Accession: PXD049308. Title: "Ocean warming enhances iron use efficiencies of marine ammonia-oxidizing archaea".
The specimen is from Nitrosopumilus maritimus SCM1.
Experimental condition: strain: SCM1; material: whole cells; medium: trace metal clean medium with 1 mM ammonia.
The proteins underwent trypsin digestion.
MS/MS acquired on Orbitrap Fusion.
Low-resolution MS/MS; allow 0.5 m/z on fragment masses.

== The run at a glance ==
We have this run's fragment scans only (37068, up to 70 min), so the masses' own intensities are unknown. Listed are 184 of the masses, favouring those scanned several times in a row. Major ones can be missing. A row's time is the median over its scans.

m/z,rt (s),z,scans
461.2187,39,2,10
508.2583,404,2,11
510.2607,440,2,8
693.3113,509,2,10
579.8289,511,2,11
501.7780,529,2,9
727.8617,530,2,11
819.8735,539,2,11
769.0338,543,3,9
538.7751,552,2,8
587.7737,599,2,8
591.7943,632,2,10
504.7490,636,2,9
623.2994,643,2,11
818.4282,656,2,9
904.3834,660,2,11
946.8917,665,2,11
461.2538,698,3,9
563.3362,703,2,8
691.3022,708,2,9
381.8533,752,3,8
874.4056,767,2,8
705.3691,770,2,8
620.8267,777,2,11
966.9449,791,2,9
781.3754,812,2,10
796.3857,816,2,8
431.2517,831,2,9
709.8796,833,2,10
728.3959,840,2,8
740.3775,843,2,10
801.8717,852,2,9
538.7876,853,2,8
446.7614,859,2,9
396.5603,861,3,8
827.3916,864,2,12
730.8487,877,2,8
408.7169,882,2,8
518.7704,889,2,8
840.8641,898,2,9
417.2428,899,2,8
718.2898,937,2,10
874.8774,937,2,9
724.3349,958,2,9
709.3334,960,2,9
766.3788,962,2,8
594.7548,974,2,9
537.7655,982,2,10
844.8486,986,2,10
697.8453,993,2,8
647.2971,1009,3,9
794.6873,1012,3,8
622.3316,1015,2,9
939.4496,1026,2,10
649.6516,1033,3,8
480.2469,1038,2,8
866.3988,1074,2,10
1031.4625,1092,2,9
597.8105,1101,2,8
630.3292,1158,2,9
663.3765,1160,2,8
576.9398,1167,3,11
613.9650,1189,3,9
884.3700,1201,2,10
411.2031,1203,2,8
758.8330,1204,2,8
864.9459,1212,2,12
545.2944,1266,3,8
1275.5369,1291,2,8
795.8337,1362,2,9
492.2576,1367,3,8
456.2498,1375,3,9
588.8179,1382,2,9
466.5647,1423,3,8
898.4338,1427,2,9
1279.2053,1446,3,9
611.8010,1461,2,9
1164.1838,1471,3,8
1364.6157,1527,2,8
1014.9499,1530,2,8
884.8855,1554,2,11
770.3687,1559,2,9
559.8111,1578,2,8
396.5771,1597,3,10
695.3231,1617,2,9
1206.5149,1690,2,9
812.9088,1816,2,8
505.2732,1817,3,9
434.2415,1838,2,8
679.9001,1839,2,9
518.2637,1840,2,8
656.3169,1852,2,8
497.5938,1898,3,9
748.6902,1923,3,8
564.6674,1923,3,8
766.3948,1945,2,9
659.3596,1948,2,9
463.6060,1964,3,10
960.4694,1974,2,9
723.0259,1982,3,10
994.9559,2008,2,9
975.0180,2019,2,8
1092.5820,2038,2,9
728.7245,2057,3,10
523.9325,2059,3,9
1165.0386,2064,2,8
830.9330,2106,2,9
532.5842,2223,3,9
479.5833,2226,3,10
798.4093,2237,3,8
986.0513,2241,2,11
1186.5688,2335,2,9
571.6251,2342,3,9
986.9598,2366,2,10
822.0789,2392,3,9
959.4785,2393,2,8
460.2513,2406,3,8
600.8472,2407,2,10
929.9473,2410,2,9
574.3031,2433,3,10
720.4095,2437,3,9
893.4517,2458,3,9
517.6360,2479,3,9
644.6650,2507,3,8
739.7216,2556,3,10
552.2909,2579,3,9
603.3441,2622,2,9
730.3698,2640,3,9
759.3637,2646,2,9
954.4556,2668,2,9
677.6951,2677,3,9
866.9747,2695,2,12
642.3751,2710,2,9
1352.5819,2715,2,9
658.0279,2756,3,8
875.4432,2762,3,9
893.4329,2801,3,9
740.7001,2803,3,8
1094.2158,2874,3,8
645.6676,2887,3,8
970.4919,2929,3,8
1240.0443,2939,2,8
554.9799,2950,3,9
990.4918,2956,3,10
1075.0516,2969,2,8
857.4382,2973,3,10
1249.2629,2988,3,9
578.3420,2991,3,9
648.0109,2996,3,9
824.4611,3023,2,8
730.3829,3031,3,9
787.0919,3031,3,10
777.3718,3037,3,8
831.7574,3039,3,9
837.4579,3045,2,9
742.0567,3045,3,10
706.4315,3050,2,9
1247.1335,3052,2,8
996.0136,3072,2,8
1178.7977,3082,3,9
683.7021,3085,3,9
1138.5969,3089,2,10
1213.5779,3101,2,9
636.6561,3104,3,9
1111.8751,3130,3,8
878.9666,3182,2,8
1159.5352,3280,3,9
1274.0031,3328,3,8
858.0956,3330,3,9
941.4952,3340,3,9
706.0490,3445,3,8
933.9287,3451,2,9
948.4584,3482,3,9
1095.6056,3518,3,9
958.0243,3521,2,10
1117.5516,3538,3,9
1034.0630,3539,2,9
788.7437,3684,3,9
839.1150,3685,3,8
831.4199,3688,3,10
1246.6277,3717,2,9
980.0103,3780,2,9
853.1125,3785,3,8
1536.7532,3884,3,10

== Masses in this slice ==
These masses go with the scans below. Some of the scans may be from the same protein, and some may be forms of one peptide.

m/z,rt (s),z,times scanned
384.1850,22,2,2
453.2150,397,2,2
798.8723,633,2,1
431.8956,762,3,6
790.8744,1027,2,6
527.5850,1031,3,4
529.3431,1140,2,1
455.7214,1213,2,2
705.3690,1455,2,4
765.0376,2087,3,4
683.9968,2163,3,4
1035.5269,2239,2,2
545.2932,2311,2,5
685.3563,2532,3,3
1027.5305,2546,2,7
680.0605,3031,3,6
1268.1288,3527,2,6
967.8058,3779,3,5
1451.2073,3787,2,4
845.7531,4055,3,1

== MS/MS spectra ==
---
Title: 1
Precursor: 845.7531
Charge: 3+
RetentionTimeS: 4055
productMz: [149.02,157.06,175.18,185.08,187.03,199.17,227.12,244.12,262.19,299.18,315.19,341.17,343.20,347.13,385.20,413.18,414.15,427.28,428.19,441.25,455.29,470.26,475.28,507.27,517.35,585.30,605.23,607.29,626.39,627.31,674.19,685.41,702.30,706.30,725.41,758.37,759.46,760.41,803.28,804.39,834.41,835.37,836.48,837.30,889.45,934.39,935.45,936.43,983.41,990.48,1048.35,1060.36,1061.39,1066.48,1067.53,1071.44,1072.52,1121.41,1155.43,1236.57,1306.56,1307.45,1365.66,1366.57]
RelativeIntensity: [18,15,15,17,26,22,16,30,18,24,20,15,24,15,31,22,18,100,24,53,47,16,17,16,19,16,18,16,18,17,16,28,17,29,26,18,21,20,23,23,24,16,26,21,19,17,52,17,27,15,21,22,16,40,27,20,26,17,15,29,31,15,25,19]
Peptide: AIDGAVVVC[+57.0215]DAVEGIMTQTETVTR
Chance of being right: 0.99
Annotated peaks: 157.06 (y1-H2O or a2), 175.18 (y1), 185.08 (b2), 605.23 (y5), 626.39 (b7), 706.30 (y6), 725.41 (b8), 834.41 (y7), 835.37 (y7+i), 935.45 (y8), 936.43 (y8+i), 1066.48 (y9), 1067.53 (y9+i), 1071.44 (b11), 1236.57 (y11), 1365.66 (y12), 1366.57 (y12+i)

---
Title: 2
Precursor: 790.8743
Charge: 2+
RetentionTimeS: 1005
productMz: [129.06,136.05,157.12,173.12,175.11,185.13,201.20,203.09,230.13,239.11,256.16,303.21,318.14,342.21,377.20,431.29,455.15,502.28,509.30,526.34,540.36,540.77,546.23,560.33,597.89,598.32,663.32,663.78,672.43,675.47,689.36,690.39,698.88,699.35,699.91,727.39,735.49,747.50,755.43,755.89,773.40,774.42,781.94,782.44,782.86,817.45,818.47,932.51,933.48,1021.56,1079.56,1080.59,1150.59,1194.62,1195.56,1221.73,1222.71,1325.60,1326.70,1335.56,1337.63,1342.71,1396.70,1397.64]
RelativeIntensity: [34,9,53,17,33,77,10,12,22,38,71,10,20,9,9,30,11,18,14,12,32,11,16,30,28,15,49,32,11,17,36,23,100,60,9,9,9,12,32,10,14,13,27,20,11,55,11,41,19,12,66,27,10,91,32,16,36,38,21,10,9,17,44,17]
Peptide: ALAMDFDKEEQQR
Chance of being right: 0.99
Annotated peaks: 157.12 (a2 or y1-H2O), 175.11 (y1), 185.13 (b2), 256.16 (b3), 303.21 (y2), 431.29 (y3), 502.28 (b5), 540.36 (y8²⁺), 560.33 (y4), 597.89 (y9²⁺), 663.32 (y10²⁺), 672.43 (y5-NH3), 689.36 (y5), 698.88 (y11²⁺), 755.43 (y12²⁺), 781.94 (parent-H2O²⁺), 817.45 (y6), 818.47 (y6+i), 932.51 (y7), 933.48 (y7+i), 1021.56 (b9), 1079.56 (y8), 1080.59 (y8+i), 1150.59 (b10), 1194.62 (y9), 1195.56 (y9+i), 1325.60 (y10), 1326.70 (y10+i), 1396.70 (y11), 1397.64 (y11+i)

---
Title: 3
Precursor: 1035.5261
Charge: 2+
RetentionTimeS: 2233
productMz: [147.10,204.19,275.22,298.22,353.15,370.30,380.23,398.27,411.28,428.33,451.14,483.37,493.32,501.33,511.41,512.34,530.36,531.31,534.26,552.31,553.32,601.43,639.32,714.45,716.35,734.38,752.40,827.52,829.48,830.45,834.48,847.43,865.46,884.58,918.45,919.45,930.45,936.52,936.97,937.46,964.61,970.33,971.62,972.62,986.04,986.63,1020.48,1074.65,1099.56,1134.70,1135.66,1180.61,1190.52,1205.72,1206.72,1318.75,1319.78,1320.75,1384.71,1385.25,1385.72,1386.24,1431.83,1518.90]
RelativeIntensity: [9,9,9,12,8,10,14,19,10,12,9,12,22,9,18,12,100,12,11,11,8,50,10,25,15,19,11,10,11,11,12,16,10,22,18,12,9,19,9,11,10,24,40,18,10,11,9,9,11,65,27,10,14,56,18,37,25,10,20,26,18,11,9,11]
Peptide: TTM[+15.9949]SDSLLAYSGIIAPSAAGK
Chance of being right: 0.99
Annotated peaks: 147.10 (y1), 204.19 (y2), 275.22 (y3), 530.36 (y6), 531.31 (y6+i), 534.26 (b5-H2O), 552.31 (b5), 601.43 (y7), 639.32 (b6), 714.45 (y8), 734.38 (b7-H2O), 752.40 (b7), 827.52 (y9), 847.43 (b8-H2O), 865.46 (b8), 884.58 (y10), 918.45 (b9-H2O), 919.45 (b9-H2O+i), 936.52 (b9), 971.62 (y11), 972.62 (y11+i), 1099.56 (b10), 1134.70 (y12), 1135.66 (y12+i), 1205.72 (y13), 1206.72 (y13+i), 1318.75 (y14), 1319.78 (y14+i), 1431.83 (y15), 1518.90 (y16)

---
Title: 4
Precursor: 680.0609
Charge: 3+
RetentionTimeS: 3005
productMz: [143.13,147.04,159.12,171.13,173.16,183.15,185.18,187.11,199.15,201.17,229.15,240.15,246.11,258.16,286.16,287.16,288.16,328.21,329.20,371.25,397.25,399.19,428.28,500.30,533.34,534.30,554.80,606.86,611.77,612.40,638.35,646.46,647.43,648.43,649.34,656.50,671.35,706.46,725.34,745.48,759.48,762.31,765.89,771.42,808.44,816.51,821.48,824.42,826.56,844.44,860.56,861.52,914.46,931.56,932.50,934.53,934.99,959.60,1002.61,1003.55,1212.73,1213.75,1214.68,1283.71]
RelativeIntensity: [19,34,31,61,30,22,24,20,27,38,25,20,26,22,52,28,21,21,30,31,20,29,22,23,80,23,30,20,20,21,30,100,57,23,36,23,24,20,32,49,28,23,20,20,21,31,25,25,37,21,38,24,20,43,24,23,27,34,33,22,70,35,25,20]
Peptide: VADLVEKAPLADAVLGMVVK
Chance of being right: 0.99
Annotated peaks: 143.13 (a2), 147.04 (y1), 171.13 (b2), 173.16 (y3²⁺), 229.15 (y2-NH3), 246.11 (y2), 258.16 (a3), 286.16 (b3), 328.21 (y3-NH3), 399.19 (b4), 533.34 (y5), 534.30 (y5+i), 554.80 (b11²⁺), 606.86 (y12²⁺), 611.77 (b12²⁺), 638.35 (b13-H2O²⁺), 646.46 (y6), 706.46 (y14²⁺), 745.48 (y7), 771.42 (y15²⁺), 808.44 (b8-H2O), 816.51 (y8), 826.56 (b8), 931.56 (y9), 932.50 (y9+i), 934.99 (y18²⁺), 1002.61 (y10), 1003.55 (y10+i), 1212.73 (y12), 1213.75 (y12+i), 1283.71 (y13)

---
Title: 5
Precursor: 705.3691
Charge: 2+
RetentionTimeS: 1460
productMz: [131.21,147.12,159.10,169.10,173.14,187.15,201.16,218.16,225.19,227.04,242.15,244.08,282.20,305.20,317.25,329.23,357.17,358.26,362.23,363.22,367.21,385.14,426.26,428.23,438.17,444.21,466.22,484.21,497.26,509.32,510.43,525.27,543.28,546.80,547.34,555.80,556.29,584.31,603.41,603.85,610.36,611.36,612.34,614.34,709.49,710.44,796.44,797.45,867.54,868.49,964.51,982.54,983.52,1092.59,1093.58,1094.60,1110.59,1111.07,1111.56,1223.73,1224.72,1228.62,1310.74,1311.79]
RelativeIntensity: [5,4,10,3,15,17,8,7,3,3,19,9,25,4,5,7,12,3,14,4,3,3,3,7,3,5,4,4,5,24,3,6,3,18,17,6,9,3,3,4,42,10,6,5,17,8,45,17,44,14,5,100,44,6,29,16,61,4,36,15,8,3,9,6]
Peptide: VSIQDASVTFGSAK
Chance of being right: 0.99
Annotated peaks: 147.12 (y1), 159.10 (a2), 169.10 (b2-H2O), 187.15 (b2), 201.16 (y2-NH3), 218.16 (y2), 282.20 (b3-H2O), 305.20 (y3), 362.23 (y4), 363.22 (y4+i), 428.23 (b4), 509.32 (y5), 510.43 (y5+i), 525.27 (b5-H2O), 543.28 (b5), 546.80 (y11-H2O²⁺), 555.80 (y11²⁺), 610.36 (y6), 611.36 (y6+i), 614.34 (b6), 709.49 (y7), 710.44 (y7+i), 796.44 (y8), 797.45 (y8+i), 867.54 (y9), 868.49 (y9+i), 964.51 (y10-H2O), 982.54 (y10), 983.52 (y10+i), 1092.59 (y11-H2O), 1093.58 (y11-NH3), 1094.60 (y11-NH3+i), 1110.59 (y11), 1223.73 (y12), 1224.72 (y12+i), 1310.74 (y13), 1311.79 (y13+i)

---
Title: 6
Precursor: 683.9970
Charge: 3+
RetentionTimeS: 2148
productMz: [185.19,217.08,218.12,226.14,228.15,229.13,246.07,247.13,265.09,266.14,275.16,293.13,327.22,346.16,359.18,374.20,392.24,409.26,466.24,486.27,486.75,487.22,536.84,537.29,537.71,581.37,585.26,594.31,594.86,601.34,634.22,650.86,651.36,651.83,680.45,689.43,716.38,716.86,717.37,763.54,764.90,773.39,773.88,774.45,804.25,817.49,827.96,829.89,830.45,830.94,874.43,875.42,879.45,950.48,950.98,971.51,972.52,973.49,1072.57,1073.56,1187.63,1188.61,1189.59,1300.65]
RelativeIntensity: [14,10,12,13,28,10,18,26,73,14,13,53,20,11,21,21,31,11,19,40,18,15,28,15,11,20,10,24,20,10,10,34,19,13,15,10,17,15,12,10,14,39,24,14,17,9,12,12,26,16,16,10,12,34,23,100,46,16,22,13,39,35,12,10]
Peptide: EYVINMIDTPGHVDFSGR
Chance of being right: 0.99
Annotated peaks: 265.09 (a2), 275.16 (b2-H2O), 293.13 (b2), 374.20 (b3-H2O), 392.24 (b3), 409.26 (y7²⁺), 466.24 (y4), 486.27 (y9²⁺), 536.84 (y10²⁺), 581.37 (y5), 594.31 (y11²⁺), 601.34 (b5-H2O), 650.86 (y12²⁺), 680.45 (y6), 716.38 (y13²⁺), 773.39 (y14²⁺), 817.49 (y7), 829.89 (y15²⁺), 874.43 (y8), 875.42 (y8+i), 879.45 (y16²⁺), 950.48 (a8), 971.51 (y9), 972.52 (y9+i), 1072.57 (y10), 1073.56 (y10+i), 1187.63 (y11), 1188.61 (y11+i), 1300.65 (y12)

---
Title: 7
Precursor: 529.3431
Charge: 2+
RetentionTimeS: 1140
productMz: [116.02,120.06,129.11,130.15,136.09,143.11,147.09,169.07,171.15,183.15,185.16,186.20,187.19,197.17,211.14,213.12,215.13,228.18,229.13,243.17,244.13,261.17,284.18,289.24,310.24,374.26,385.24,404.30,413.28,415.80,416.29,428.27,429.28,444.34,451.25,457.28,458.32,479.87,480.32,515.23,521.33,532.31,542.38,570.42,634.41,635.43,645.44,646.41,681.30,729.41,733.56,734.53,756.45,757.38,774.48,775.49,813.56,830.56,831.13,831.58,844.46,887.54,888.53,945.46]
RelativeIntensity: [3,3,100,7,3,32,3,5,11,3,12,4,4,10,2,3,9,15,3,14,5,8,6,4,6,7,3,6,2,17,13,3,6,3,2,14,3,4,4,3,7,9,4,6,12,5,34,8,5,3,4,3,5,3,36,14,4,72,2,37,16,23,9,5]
Peptide: VKPVLFINK
Chance of being right: 0.99
Annotated peaks: 120.06 (imm(F)), 129.11 (y1-H2O), 147.09 (y1), 211.14 (b2-NH3), 228.18 (b2), 243.17 (y2-H2O), 261.17 (y2), 374.26 (y3), 415.80 (y7²⁺), 479.87 (y8²⁺), 521.33 (y4), 634.41 (y5), 635.43 (y5+i), 733.56 (y6), 813.56 (y7-NH3), 830.56 (y7)

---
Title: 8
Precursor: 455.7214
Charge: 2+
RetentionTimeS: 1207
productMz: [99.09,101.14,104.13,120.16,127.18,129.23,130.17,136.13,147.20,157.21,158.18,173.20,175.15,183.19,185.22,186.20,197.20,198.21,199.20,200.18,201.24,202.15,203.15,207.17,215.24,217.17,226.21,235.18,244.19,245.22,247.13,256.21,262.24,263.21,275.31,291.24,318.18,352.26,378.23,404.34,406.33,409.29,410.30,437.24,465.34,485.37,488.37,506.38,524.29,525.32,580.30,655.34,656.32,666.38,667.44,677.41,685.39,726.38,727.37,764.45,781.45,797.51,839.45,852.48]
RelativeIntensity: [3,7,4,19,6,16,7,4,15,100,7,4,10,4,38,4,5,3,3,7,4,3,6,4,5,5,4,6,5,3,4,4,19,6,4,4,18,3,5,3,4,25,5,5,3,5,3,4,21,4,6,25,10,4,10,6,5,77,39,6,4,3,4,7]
Against scan 2, the neutral mass is about 670.31 Da lighter. Recurring here: scan 2's b2 and b3. Shifted by that mass: scan 2's y6 to 147.20 (y1 here), y7 to 262.24 (y2 here), y8 to 409.29 (y3 here), y9 to 524.29 (y4 here), y10 to 655.34 (y5 here).
Peptide: ALAMDFDK
Chance of being right: 0.99
Annotated peaks: 104.13 (imm(M)), 120.16 (imm(F)), 129.23 (y1-H2O), 147.20 (y1), 157.21 (a2), 185.22 (b2), 244.19 (y2-H2O), 256.21 (b3), 262.24 (y2), 409.29 (y3), 410.30 (y3+i), 506.38 (y4-H2O), 524.29 (y4), 525.32 (y4+i), 655.34 (y5), 656.32 (y5+i), 726.38 (y6), 727.37 (y6+i), 764.45 (b7), 839.45 (y7)

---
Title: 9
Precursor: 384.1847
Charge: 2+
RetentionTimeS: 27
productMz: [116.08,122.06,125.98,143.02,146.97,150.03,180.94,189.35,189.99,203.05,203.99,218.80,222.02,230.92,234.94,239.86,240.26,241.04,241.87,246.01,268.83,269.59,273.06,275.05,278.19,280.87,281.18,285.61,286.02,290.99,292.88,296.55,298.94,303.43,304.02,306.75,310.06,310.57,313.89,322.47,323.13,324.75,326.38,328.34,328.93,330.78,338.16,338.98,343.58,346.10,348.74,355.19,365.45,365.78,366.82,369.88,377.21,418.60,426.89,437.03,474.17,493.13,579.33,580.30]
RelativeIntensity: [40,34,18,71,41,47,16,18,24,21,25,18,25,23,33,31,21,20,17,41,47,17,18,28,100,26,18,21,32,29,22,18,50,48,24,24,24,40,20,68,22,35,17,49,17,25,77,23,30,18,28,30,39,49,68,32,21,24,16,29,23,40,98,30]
Peptide: STSDVMK
Chance of being right: 0.90
Annotated peaks: 146.97 (y1), 278.19 (y2), 377.21 (y3), 579.33 (y5), 580.30 (y5+i)

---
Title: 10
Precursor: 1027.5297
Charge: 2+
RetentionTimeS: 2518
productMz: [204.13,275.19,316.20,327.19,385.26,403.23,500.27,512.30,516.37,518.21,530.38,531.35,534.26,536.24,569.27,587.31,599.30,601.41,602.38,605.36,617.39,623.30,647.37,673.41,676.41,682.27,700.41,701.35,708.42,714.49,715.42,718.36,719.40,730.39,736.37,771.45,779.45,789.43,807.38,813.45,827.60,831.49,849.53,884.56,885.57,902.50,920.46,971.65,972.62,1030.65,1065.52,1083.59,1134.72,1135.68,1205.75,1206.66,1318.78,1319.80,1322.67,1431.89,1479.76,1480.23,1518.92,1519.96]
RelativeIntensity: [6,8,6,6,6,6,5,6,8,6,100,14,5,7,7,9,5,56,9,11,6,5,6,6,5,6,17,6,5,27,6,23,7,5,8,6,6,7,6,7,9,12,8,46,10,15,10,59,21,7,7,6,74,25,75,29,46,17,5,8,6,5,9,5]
Relative to scan 3, the neutral mass is about 15.99 Da lighter. Recurring here: that scan's y9, y10, y11, y12, y13, y14, y15 and y16. Moved by the same mass: scan 3's b5 to 536.24, b6 to 623.30, b7 to 736.37, b8 to 849.53, b9 to 920.46.
Peptide: TTMSDSLLAYSGIIAPSAAGK
Chance of being right: 0.99
Annotated peaks: 204.13 (y2), 275.19 (y3), 316.20 (b3-H2O), 403.23 (b4-H2O), 512.30 (y6-H2O), 518.21 (b5-H2O), 530.38 (y6), 531.35 (y6+i), 536.24 (b5), 601.41 (y7), 602.38 (y7+i), 605.36 (b6-H2O), 623.30 (b6), 708.42 (a7), 714.49 (y8), 715.42 (y8+i), 718.36 (b7-H2O), 736.37 (b7), 827.60 (y9), 831.49 (b8-H2O), 849.53 (b8), 884.56 (y10), 885.57 (y10+i), 902.50 (b9-H2O), 920.46 (b9), 971.65 (y11), 972.62 (y11+i), 1065.52 (b10-H2O), 1083.59 (b10), 1134.72 (y12), 1135.68 (y12+i), 1205.75 (y13), 1206.66 (y13+i), 1318.78 (y14), 1319.80 (y14+i), 1322.67 (b13-H2O), 1431.89 (y15), 1518.92 (y16), 1519.96 (y16+i)

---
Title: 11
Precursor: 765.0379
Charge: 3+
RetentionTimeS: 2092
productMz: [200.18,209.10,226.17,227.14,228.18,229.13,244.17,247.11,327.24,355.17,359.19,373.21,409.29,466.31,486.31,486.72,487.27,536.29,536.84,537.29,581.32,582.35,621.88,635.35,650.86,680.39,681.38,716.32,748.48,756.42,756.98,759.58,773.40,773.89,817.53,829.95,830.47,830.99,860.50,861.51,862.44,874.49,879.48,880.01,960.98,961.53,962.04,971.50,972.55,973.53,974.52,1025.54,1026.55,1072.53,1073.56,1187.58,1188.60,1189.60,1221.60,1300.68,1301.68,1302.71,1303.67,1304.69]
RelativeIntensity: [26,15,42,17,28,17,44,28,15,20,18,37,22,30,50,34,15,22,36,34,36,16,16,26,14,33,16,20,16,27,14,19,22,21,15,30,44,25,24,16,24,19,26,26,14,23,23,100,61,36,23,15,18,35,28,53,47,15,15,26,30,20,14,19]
Against scan 6, the neutral mass is about 243.12 Da heavier. The peaks in common include that scan's y10²⁺, y11, y12, y12²⁺, y13²⁺, y14²⁺, y15²⁺ and y16²⁺. Shifted by that mass: that scan's b2 to 536.29 (b4 here), b3 to 635.35 (b5 here).
Peptide: DKEYVINMIDTPGHVDFSGR
Chance of being right: 0.99
Annotated peaks: 226.17 (b2-H2O), 244.17 (b2), 355.17 (b3-H2O), 373.21 (b3), 409.29 (y7²⁺), 466.31 (y4), 486.31 (y9²⁺), 536.29 (b4), 536.84 (y10²⁺), 581.32 (y5), 582.35 (y5+i), 635.35 (b5), 650.86 (y12²⁺), 680.39 (y6), 681.38 (y6+i), 716.32 (y13²⁺), 748.48 (b6), 773.40 (y14²⁺), 817.53 (y7), 829.95 (y15²⁺), 862.44 (b7), 874.49 (y8), 879.48 (y16²⁺), 960.98 (y17²⁺), 971.50 (y9), 972.55 (y9+i), 1025.54 (y18²⁺), 1072.53 (y10), 1073.56 (y10+i), 1187.58 (y11), 1188.60 (y11+i), 1221.60 (b10), 1300.68 (y12), 1304.69 (b11-H2O)

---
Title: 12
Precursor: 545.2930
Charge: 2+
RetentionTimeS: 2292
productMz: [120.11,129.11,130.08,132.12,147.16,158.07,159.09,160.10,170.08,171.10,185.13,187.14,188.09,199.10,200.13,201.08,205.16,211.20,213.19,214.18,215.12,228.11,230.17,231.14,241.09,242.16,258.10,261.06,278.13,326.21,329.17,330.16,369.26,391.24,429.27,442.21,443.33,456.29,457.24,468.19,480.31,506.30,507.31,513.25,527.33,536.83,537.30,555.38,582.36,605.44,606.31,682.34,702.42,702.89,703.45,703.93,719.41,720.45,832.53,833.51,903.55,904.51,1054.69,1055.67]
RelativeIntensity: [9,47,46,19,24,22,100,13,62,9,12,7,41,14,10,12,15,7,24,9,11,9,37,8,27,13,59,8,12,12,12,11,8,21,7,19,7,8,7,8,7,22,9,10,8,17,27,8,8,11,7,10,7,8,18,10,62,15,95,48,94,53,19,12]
Peptide: WAINVDLMK
Chance of being right: 0.99
Annotated peaks: 129.11 (y1-H2O), 147.16 (y1), 230.17 (a2), 258.10 (b2), 278.13 (y2), 391.24 (y3), 468.19 (b4-NH3), 506.30 (y4), 507.31 (y4+i), 605.44 (y5), 682.34 (b6-NH3), 702.42 (y6-NH3), 719.41 (y6), 720.45 (y6+i), 832.53 (y7), 833.51 (y7+i), 903.55 (y8), 904.51 (y8+i)

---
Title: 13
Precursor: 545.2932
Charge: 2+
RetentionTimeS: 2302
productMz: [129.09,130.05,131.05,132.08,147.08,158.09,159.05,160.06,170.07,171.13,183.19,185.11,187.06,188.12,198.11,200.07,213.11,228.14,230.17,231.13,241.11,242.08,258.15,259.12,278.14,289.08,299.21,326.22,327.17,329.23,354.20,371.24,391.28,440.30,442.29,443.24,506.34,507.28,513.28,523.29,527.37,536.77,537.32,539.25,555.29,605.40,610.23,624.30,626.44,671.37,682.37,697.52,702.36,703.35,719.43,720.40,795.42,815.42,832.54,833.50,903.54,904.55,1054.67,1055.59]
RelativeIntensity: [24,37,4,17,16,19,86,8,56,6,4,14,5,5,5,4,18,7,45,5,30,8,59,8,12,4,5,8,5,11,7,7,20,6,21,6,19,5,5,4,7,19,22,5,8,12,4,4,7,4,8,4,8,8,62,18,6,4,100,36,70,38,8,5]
Same precursor as scan 12 and at about the same time. The peaks in common include scan 12's y1, y2, y3, y4, y5, y6, y7 and y8.
Peptide: WAINVDLMK
Chance of being right: 0.99
Annotated peaks: 129.09 (y1-H2O), 147.08 (y1), 230.17 (a2), 241.11 (b2-NH3), 258.15 (b2), 278.14 (y2), 354.20 (b3-NH3), 371.24 (b3), 391.28 (y3), 506.34 (y4), 507.28 (y4+i), 605.40 (y5), 671.37 (a6), 682.37 (b6-NH3), 702.36 (y6-NH3), 719.43 (y6), 720.40 (y6+i), 795.42 (b7-NH3), 815.42 (y7-NH3), 832.54 (y7), 833.50 (y7+i), 903.54 (y8), 904.55 (y8+i)

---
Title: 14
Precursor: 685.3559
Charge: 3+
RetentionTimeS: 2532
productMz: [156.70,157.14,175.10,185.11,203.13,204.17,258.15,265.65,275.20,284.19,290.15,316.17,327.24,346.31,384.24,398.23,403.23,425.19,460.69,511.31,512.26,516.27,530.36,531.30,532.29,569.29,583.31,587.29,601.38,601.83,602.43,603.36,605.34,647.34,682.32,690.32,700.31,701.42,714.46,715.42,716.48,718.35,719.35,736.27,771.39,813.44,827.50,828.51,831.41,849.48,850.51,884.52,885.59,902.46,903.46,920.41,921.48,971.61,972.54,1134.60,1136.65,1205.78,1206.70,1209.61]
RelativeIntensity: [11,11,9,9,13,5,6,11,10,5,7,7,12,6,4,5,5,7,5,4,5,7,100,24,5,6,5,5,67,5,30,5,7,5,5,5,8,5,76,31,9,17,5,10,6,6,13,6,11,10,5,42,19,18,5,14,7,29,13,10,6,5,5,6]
The same neutral mass as scan 10, at another charge and at about the same time. The peaks in common include that scan's y6, y7, y8, y9, y10, y11, y12 and y13.
Peptide: TTMSDSLLAYSGIIAPSAAGK
Chance of being right: 0.99
Annotated peaks: 175.10 (a2), 185.11 (b2-H2O), 203.13 (b2), 258.15 (y3-NH3), 265.65 (y6²⁺), 275.20 (y3), 316.17 (b3-H2O), 346.31 (y4), 403.23 (b4-H2O), 512.26 (y6-H2O), 530.36 (y6), 531.30 (y6+i), 583.31 (y7-H2O), 601.38 (y7), 714.46 (y8), 715.42 (y8+i), 718.35 (b7-H2O or b14-H2O²⁺), 736.27 (b7), 827.50 (y9), 828.51 (y9+i), 831.41 (b8-H2O), 849.48 (b8), 850.51 (b8+i), 884.52 (y10), 885.59 (y10+i), 902.46 (b9-H2O), 903.46 (b9-H2O+i), 920.41 (b9), 921.48 (b9+i), 971.61 (y11), 972.54 (y11+i), 1134.60 (y12), 1205.78 (y13), 1206.70 (y13+i), 1209.61 (b12-H2O)

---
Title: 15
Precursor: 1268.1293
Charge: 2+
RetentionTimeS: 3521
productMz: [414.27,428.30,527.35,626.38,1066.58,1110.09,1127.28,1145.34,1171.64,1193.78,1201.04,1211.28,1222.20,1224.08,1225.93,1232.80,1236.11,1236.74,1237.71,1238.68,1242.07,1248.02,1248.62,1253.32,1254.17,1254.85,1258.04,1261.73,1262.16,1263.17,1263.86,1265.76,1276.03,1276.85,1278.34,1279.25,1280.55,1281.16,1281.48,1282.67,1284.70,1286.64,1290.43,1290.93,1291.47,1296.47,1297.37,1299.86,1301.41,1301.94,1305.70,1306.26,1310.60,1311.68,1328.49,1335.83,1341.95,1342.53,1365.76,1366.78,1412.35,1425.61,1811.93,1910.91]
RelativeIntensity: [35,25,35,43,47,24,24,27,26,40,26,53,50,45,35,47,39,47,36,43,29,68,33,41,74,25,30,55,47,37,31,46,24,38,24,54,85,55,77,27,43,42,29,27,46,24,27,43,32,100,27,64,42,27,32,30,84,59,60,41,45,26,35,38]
Same neutral mass as scan 1, in a different charge state, but 9 min earlier. Shared peaks include scan 1's b7, y9, y11 and y12.
Peptide: AIDGAVVVC[+57.0215]DAVEGIMTQTETVTR
Chance of being right: 0.90
Annotated peaks: 428.30 (b5), 527.35 (b6), 626.38 (b7), 1066.58 (y9), 1232.80 (y23²⁺), 1236.74 (y11), 1237.71 (y11+i), 1365.76 (y12), 1366.78 (y12+i), 1811.93 (b18-H2O)

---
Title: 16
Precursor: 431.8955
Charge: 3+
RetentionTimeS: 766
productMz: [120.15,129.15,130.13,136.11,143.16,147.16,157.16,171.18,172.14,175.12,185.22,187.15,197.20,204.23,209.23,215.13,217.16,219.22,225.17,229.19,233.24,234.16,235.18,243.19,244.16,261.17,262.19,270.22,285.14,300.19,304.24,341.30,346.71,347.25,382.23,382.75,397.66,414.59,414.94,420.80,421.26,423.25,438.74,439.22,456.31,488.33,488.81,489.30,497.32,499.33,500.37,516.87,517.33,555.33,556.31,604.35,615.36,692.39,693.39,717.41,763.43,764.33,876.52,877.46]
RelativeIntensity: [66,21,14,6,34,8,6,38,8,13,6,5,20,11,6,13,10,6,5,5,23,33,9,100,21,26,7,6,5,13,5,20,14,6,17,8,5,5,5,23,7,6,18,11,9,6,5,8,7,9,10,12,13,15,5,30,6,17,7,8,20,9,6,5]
Peptide: NFGVIAHVDHGK
Chance of being right: 0.99
Annotated peaks: 120.15 (imm(F)), 129.15 (y1-H2O), 147.16 (y1), 171.18 (y3²⁺), 187.15 (y2-NH3), 204.23 (y2), 234.16 (a2), 341.30 (y3), 346.71 (y6²⁺), 382.23 (y7²⁺), 438.74 (y8²⁺), 456.31 (y4), 488.33 (y9²⁺), 516.87 (y10²⁺), 555.33 (y5), 556.31 (y5+i), 692.39 (y6), 693.39 (y6+i), 763.43 (y7), 764.33 (y7+i), 876.52 (y8)

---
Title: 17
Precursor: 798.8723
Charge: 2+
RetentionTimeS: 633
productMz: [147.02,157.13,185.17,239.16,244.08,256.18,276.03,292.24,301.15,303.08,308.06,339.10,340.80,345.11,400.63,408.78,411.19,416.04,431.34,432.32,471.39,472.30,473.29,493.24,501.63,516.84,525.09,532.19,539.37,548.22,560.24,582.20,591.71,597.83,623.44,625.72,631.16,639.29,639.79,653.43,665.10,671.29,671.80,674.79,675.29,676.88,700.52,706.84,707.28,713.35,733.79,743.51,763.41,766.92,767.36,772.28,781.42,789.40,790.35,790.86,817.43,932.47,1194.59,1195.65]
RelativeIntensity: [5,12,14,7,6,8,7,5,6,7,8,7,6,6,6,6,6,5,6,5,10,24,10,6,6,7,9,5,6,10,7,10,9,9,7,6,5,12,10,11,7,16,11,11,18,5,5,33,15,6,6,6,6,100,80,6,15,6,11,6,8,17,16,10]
Compared with scan 2, the neutral mass is about 16.00 Da heavier. The peaks in common include that scan's b3, y2, y3, y4, y6, y7, y9 and y9²⁺. Moved by the same mass, divided by the ion's charge: that scan's y11²⁺ to 706.84.
Peptide: ALAM[+15.9949]DFDKEEQQR
Chance of being right: 0.99
Annotated peaks: 157.13 (a2 or y1-H2O), 185.17 (b2), 256.18 (b3), 303.08 (y2), 431.34 (y3), 560.24 (y4), 597.83 (y9²⁺), 671.29 (y10²⁺ or y5-H2O), 706.84 (y11²⁺), 817.43 (y6), 932.47 (y7), 1194.59 (y9), 1195.65 (y9+i)

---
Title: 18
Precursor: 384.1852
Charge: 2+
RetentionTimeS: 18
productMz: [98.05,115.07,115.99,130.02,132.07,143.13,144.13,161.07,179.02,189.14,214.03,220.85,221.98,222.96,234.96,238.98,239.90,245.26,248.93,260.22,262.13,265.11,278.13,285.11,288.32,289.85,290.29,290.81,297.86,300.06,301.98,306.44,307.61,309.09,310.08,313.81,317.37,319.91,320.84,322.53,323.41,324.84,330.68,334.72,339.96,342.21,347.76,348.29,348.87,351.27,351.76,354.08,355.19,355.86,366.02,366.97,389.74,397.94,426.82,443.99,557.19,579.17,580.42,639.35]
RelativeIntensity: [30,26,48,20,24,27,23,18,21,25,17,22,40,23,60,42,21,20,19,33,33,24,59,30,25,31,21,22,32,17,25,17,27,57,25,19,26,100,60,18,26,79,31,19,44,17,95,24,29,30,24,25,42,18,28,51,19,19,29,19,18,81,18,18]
Peptide: STSDVMK
Chance of being right: 0.75
Competing matches: anything else (prob. 0.25)
Annotated peaks: 161.07 (a2), 189.14 (b2), 260.22 (y2-H2O), 278.13 (y2), 290.29 (y5²⁺), 579.17 (y5)

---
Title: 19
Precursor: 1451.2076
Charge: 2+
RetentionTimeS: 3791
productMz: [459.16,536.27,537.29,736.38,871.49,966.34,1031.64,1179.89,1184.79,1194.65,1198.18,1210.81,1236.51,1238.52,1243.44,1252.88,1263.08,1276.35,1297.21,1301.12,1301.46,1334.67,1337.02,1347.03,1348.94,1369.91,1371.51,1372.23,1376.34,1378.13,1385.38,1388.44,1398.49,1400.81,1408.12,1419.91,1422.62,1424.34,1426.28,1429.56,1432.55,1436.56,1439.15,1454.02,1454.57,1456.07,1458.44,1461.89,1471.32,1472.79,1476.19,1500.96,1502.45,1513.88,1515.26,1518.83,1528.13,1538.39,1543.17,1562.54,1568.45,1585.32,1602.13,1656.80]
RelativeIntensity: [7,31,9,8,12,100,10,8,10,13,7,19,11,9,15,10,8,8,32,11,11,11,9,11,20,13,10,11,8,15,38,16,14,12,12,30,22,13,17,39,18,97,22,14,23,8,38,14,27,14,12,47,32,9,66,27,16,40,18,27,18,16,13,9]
Peptide: MQAQLAEVVSNFNQLIDTYAEPEYK
Chance of being right: 0.90
Annotated peaks: 459.16 (b4), 536.27 (y4), 537.29 (y4+i), 736.38 (y6), 871.49 (b8), 966.34 (y16²⁺), 1432.55 (b13), 1656.80 (b15-NH3)

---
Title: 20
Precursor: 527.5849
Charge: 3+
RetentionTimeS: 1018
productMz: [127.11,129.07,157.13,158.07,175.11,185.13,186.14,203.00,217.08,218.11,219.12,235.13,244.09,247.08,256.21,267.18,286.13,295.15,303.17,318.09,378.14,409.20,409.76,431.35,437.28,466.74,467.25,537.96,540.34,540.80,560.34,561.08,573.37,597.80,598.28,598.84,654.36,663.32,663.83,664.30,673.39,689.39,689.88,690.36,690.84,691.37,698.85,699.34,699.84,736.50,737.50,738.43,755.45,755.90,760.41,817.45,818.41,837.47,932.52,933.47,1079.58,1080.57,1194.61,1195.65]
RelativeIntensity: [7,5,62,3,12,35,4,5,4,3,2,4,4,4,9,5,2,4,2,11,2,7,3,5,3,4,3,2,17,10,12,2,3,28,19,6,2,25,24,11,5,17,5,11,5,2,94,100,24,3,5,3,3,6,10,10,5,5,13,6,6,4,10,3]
The same neutral mass as scan 2, in a different charge state and at about the same time. Shared peaks include scan 2's y7, y8, y8²⁺, y9, y9²⁺, y10²⁺, y11²⁺ and y12²⁺.
Peptide: ALAMDFDKEEQQR
Chance of being right: 0.99
Annotated peaks: 157.13 (y1-H2O or a2), 175.11 (y1), 185.13 (b2), 256.21 (b3), 303.17 (y2), 409.20 (y6²⁺), 431.35 (y3), 466.74 (y7²⁺), 540.34 (y8²⁺), 560.34 (y4), 597.80 (y9²⁺), 654.36 (y10-H2O²⁺), 663.32 (y10²⁺), 689.39 (y5), 689.88 (y11-H2O²⁺), 698.85 (y11²⁺), 755.45 (y12²⁺), 817.45 (y6), 818.41 (y6+i), 932.52 (y7), 933.47 (y7+i), 1079.58 (y8), 1080.57 (y8+i), 1194.61 (y9), 1195.65 (y9+i)

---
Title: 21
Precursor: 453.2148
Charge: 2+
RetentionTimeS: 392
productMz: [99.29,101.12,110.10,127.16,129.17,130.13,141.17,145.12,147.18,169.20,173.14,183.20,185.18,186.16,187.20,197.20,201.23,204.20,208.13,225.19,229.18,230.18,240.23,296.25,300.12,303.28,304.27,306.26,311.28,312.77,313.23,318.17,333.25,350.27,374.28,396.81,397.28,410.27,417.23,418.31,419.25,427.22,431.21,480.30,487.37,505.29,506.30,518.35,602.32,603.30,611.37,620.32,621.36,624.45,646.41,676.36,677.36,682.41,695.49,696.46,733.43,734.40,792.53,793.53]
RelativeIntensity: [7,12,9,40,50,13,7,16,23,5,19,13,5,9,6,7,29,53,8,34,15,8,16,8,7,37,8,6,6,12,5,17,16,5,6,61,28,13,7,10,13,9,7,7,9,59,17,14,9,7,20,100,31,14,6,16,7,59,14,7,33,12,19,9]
Peptide: GDLDSDVGK
Chance of being right: 0.99
Annotated peaks: 129.17 (y1-H2O), 145.12 (a2), 147.18 (y1), 173.14 (b2), 186.16 (y2-H2O), 204.20 (y2), 303.28 (y3), 418.31 (y4), 505.29 (y5), 506.30 (y5+i), 602.32 (y6-H2O), 620.32 (y6), 621.36 (y6+i), 733.43 (y7), 734.40 (y7+i)

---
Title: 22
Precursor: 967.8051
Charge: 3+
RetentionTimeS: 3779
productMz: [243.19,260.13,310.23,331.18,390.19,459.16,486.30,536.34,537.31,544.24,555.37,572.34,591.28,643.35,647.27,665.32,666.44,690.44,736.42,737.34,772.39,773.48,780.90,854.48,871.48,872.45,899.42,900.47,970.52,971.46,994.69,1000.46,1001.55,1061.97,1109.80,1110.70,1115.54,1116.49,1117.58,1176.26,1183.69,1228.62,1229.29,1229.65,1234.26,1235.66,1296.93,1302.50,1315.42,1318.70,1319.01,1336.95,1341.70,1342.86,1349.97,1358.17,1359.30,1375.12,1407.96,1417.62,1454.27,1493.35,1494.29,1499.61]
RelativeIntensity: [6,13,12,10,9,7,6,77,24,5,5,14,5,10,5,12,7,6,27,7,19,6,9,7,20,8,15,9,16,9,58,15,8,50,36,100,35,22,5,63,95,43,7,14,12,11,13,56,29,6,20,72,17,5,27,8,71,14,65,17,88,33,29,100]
Same neutral mass as scan 19, at another charge and at about the same time. The peaks in common include that scan's b4, b8, y4 and y6.
Peptide: MQAQLAEVVSNFNQLIDTYAEPEYK
Chance of being right: 0.99
Annotated peaks: 243.19 (b2-NH3), 260.13 (b2), 310.23 (y2), 331.18 (b3), 459.16 (b4), 536.34 (y4), 537.31 (y4+i), 544.24 (a5), 555.37 (b5-NH3), 572.34 (b5), 643.35 (b6), 647.27 (y5-H2O), 665.32 (y5), 736.42 (y6), 737.34 (y6+i), 772.39 (b7), 773.48 (b7+i), 780.90 (b14²⁺), 854.48 (b8-NH3), 871.48 (b8), 872.45 (b8+i), 899.42 (y7), 900.47 (y7+i), 970.52 (b9), 971.46 (b9+i), 1000.46 (y8), 1001.55 (y8+i), 1115.54 (y9), 1116.49 (y9+i), 1183.69 (b21²⁺), 1228.62 (y10), 1296.93 (b23²⁺), 1318.70 (b12), 1341.70 (y11), 1342.86 (y11+i)

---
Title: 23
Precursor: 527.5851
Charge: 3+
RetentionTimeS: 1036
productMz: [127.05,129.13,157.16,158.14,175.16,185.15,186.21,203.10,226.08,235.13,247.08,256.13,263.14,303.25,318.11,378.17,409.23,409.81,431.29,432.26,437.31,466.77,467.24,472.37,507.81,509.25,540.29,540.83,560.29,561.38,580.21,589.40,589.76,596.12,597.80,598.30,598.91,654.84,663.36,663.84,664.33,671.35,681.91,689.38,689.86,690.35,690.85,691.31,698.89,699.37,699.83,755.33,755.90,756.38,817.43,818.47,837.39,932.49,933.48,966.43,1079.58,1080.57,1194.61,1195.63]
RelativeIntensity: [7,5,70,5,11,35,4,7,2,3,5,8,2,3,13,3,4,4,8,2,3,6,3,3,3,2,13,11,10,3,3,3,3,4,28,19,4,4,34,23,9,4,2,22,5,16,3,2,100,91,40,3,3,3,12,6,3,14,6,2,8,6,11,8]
Same neutral mass as scan 2, at another charge. Recurring here: that scan's y7, y8, y8²⁺, y9, y9²⁺, y10²⁺, y11²⁺ and y12²⁺.
Peptide: ALAMDFDKEEQQR
Chance of being right: 0.99
Annotated peaks: 157.16 (a2 or y1-H2O), 175.16 (y1), 185.15 (b2), 256.13 (b3), 303.25 (y2), 409.23 (y6²⁺), 431.29 (y3), 432.26 (y3+i), 466.77 (y7²⁺), 540.29 (y8²⁺), 560.29 (y4), 561.38 (y4+i), 597.80 (y9²⁺), 663.36 (y10²⁺), 671.35 (y5-H2O), 689.38 (y5), 689.86 (y11-H2O²⁺), 698.89 (y11²⁺), 755.33 (y12²⁺), 817.43 (y6), 818.47 (y6+i), 932.49 (y7), 933.48 (y7+i), 1079.58 (y8), 1080.57 (y8+i), 1194.61 (y9), 1195.63 (y9+i)

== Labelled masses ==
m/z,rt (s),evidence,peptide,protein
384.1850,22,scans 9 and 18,STSDVMK,fusA
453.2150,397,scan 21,GDLDSDVGK,fusA
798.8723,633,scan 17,ALAM[+15.9949]DFDKEEQQR,fusA
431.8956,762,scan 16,NFGVIAHVDHGK,fusA
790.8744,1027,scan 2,ALAMDFDKEEQQR,fusA
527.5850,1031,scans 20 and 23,ALAMDFDKEEQQR,fusA
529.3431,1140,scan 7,VKPVLFINK,fusA
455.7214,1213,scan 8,ALAMDFDK,fusA
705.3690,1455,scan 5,VSIQDASVTFGSAK,fusA
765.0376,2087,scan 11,DKEYVINMIDTPGHVDFSGR,fusA
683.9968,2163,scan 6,EYVINMIDTPGHVDFSGR,fusA
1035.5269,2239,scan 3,TTM[+15.9949]SDSLLAYSGIIAPSAAGK,fusA
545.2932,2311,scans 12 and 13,WAINVDLMK,fusA
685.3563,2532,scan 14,TTMSDSLLAYSGIIAPSAAGK,fusA
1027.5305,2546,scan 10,TTMSDSLLAYSGIIAPSAAGK,fusA
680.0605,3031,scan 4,VADLVEKAPLADAVLGMVVK,fusA
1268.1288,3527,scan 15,AIDGAVVVC[+57.0215]DAVEGIMTQTETVTR,fusA
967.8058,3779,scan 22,MQAQLAEVVSNFNQLIDTYAEPEYK,fusA
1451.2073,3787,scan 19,MQAQLAEVVSNFNQLIDTYAEPEYK,fusA
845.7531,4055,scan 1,AIDGAVVVC[+57.0215]DAVEGIMTQTETVTR,fusA

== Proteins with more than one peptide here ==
- Scans 1, 2, 3, 4, 5, 6, 7, 8, 9, 10, 11, 12, 13, 14, 15, 16, 17, 19, 20, 21, 22 and 23: 14 peptides of Elongation factor 2 (fusA, A9A4F5). These scans cover residues 6-12, 22-67, 84-103, 110-133, 140-148, 163-187, 192-205, 208-216, 234-253 and 272-280 of its 730 residues. Scan 18 may belong here too.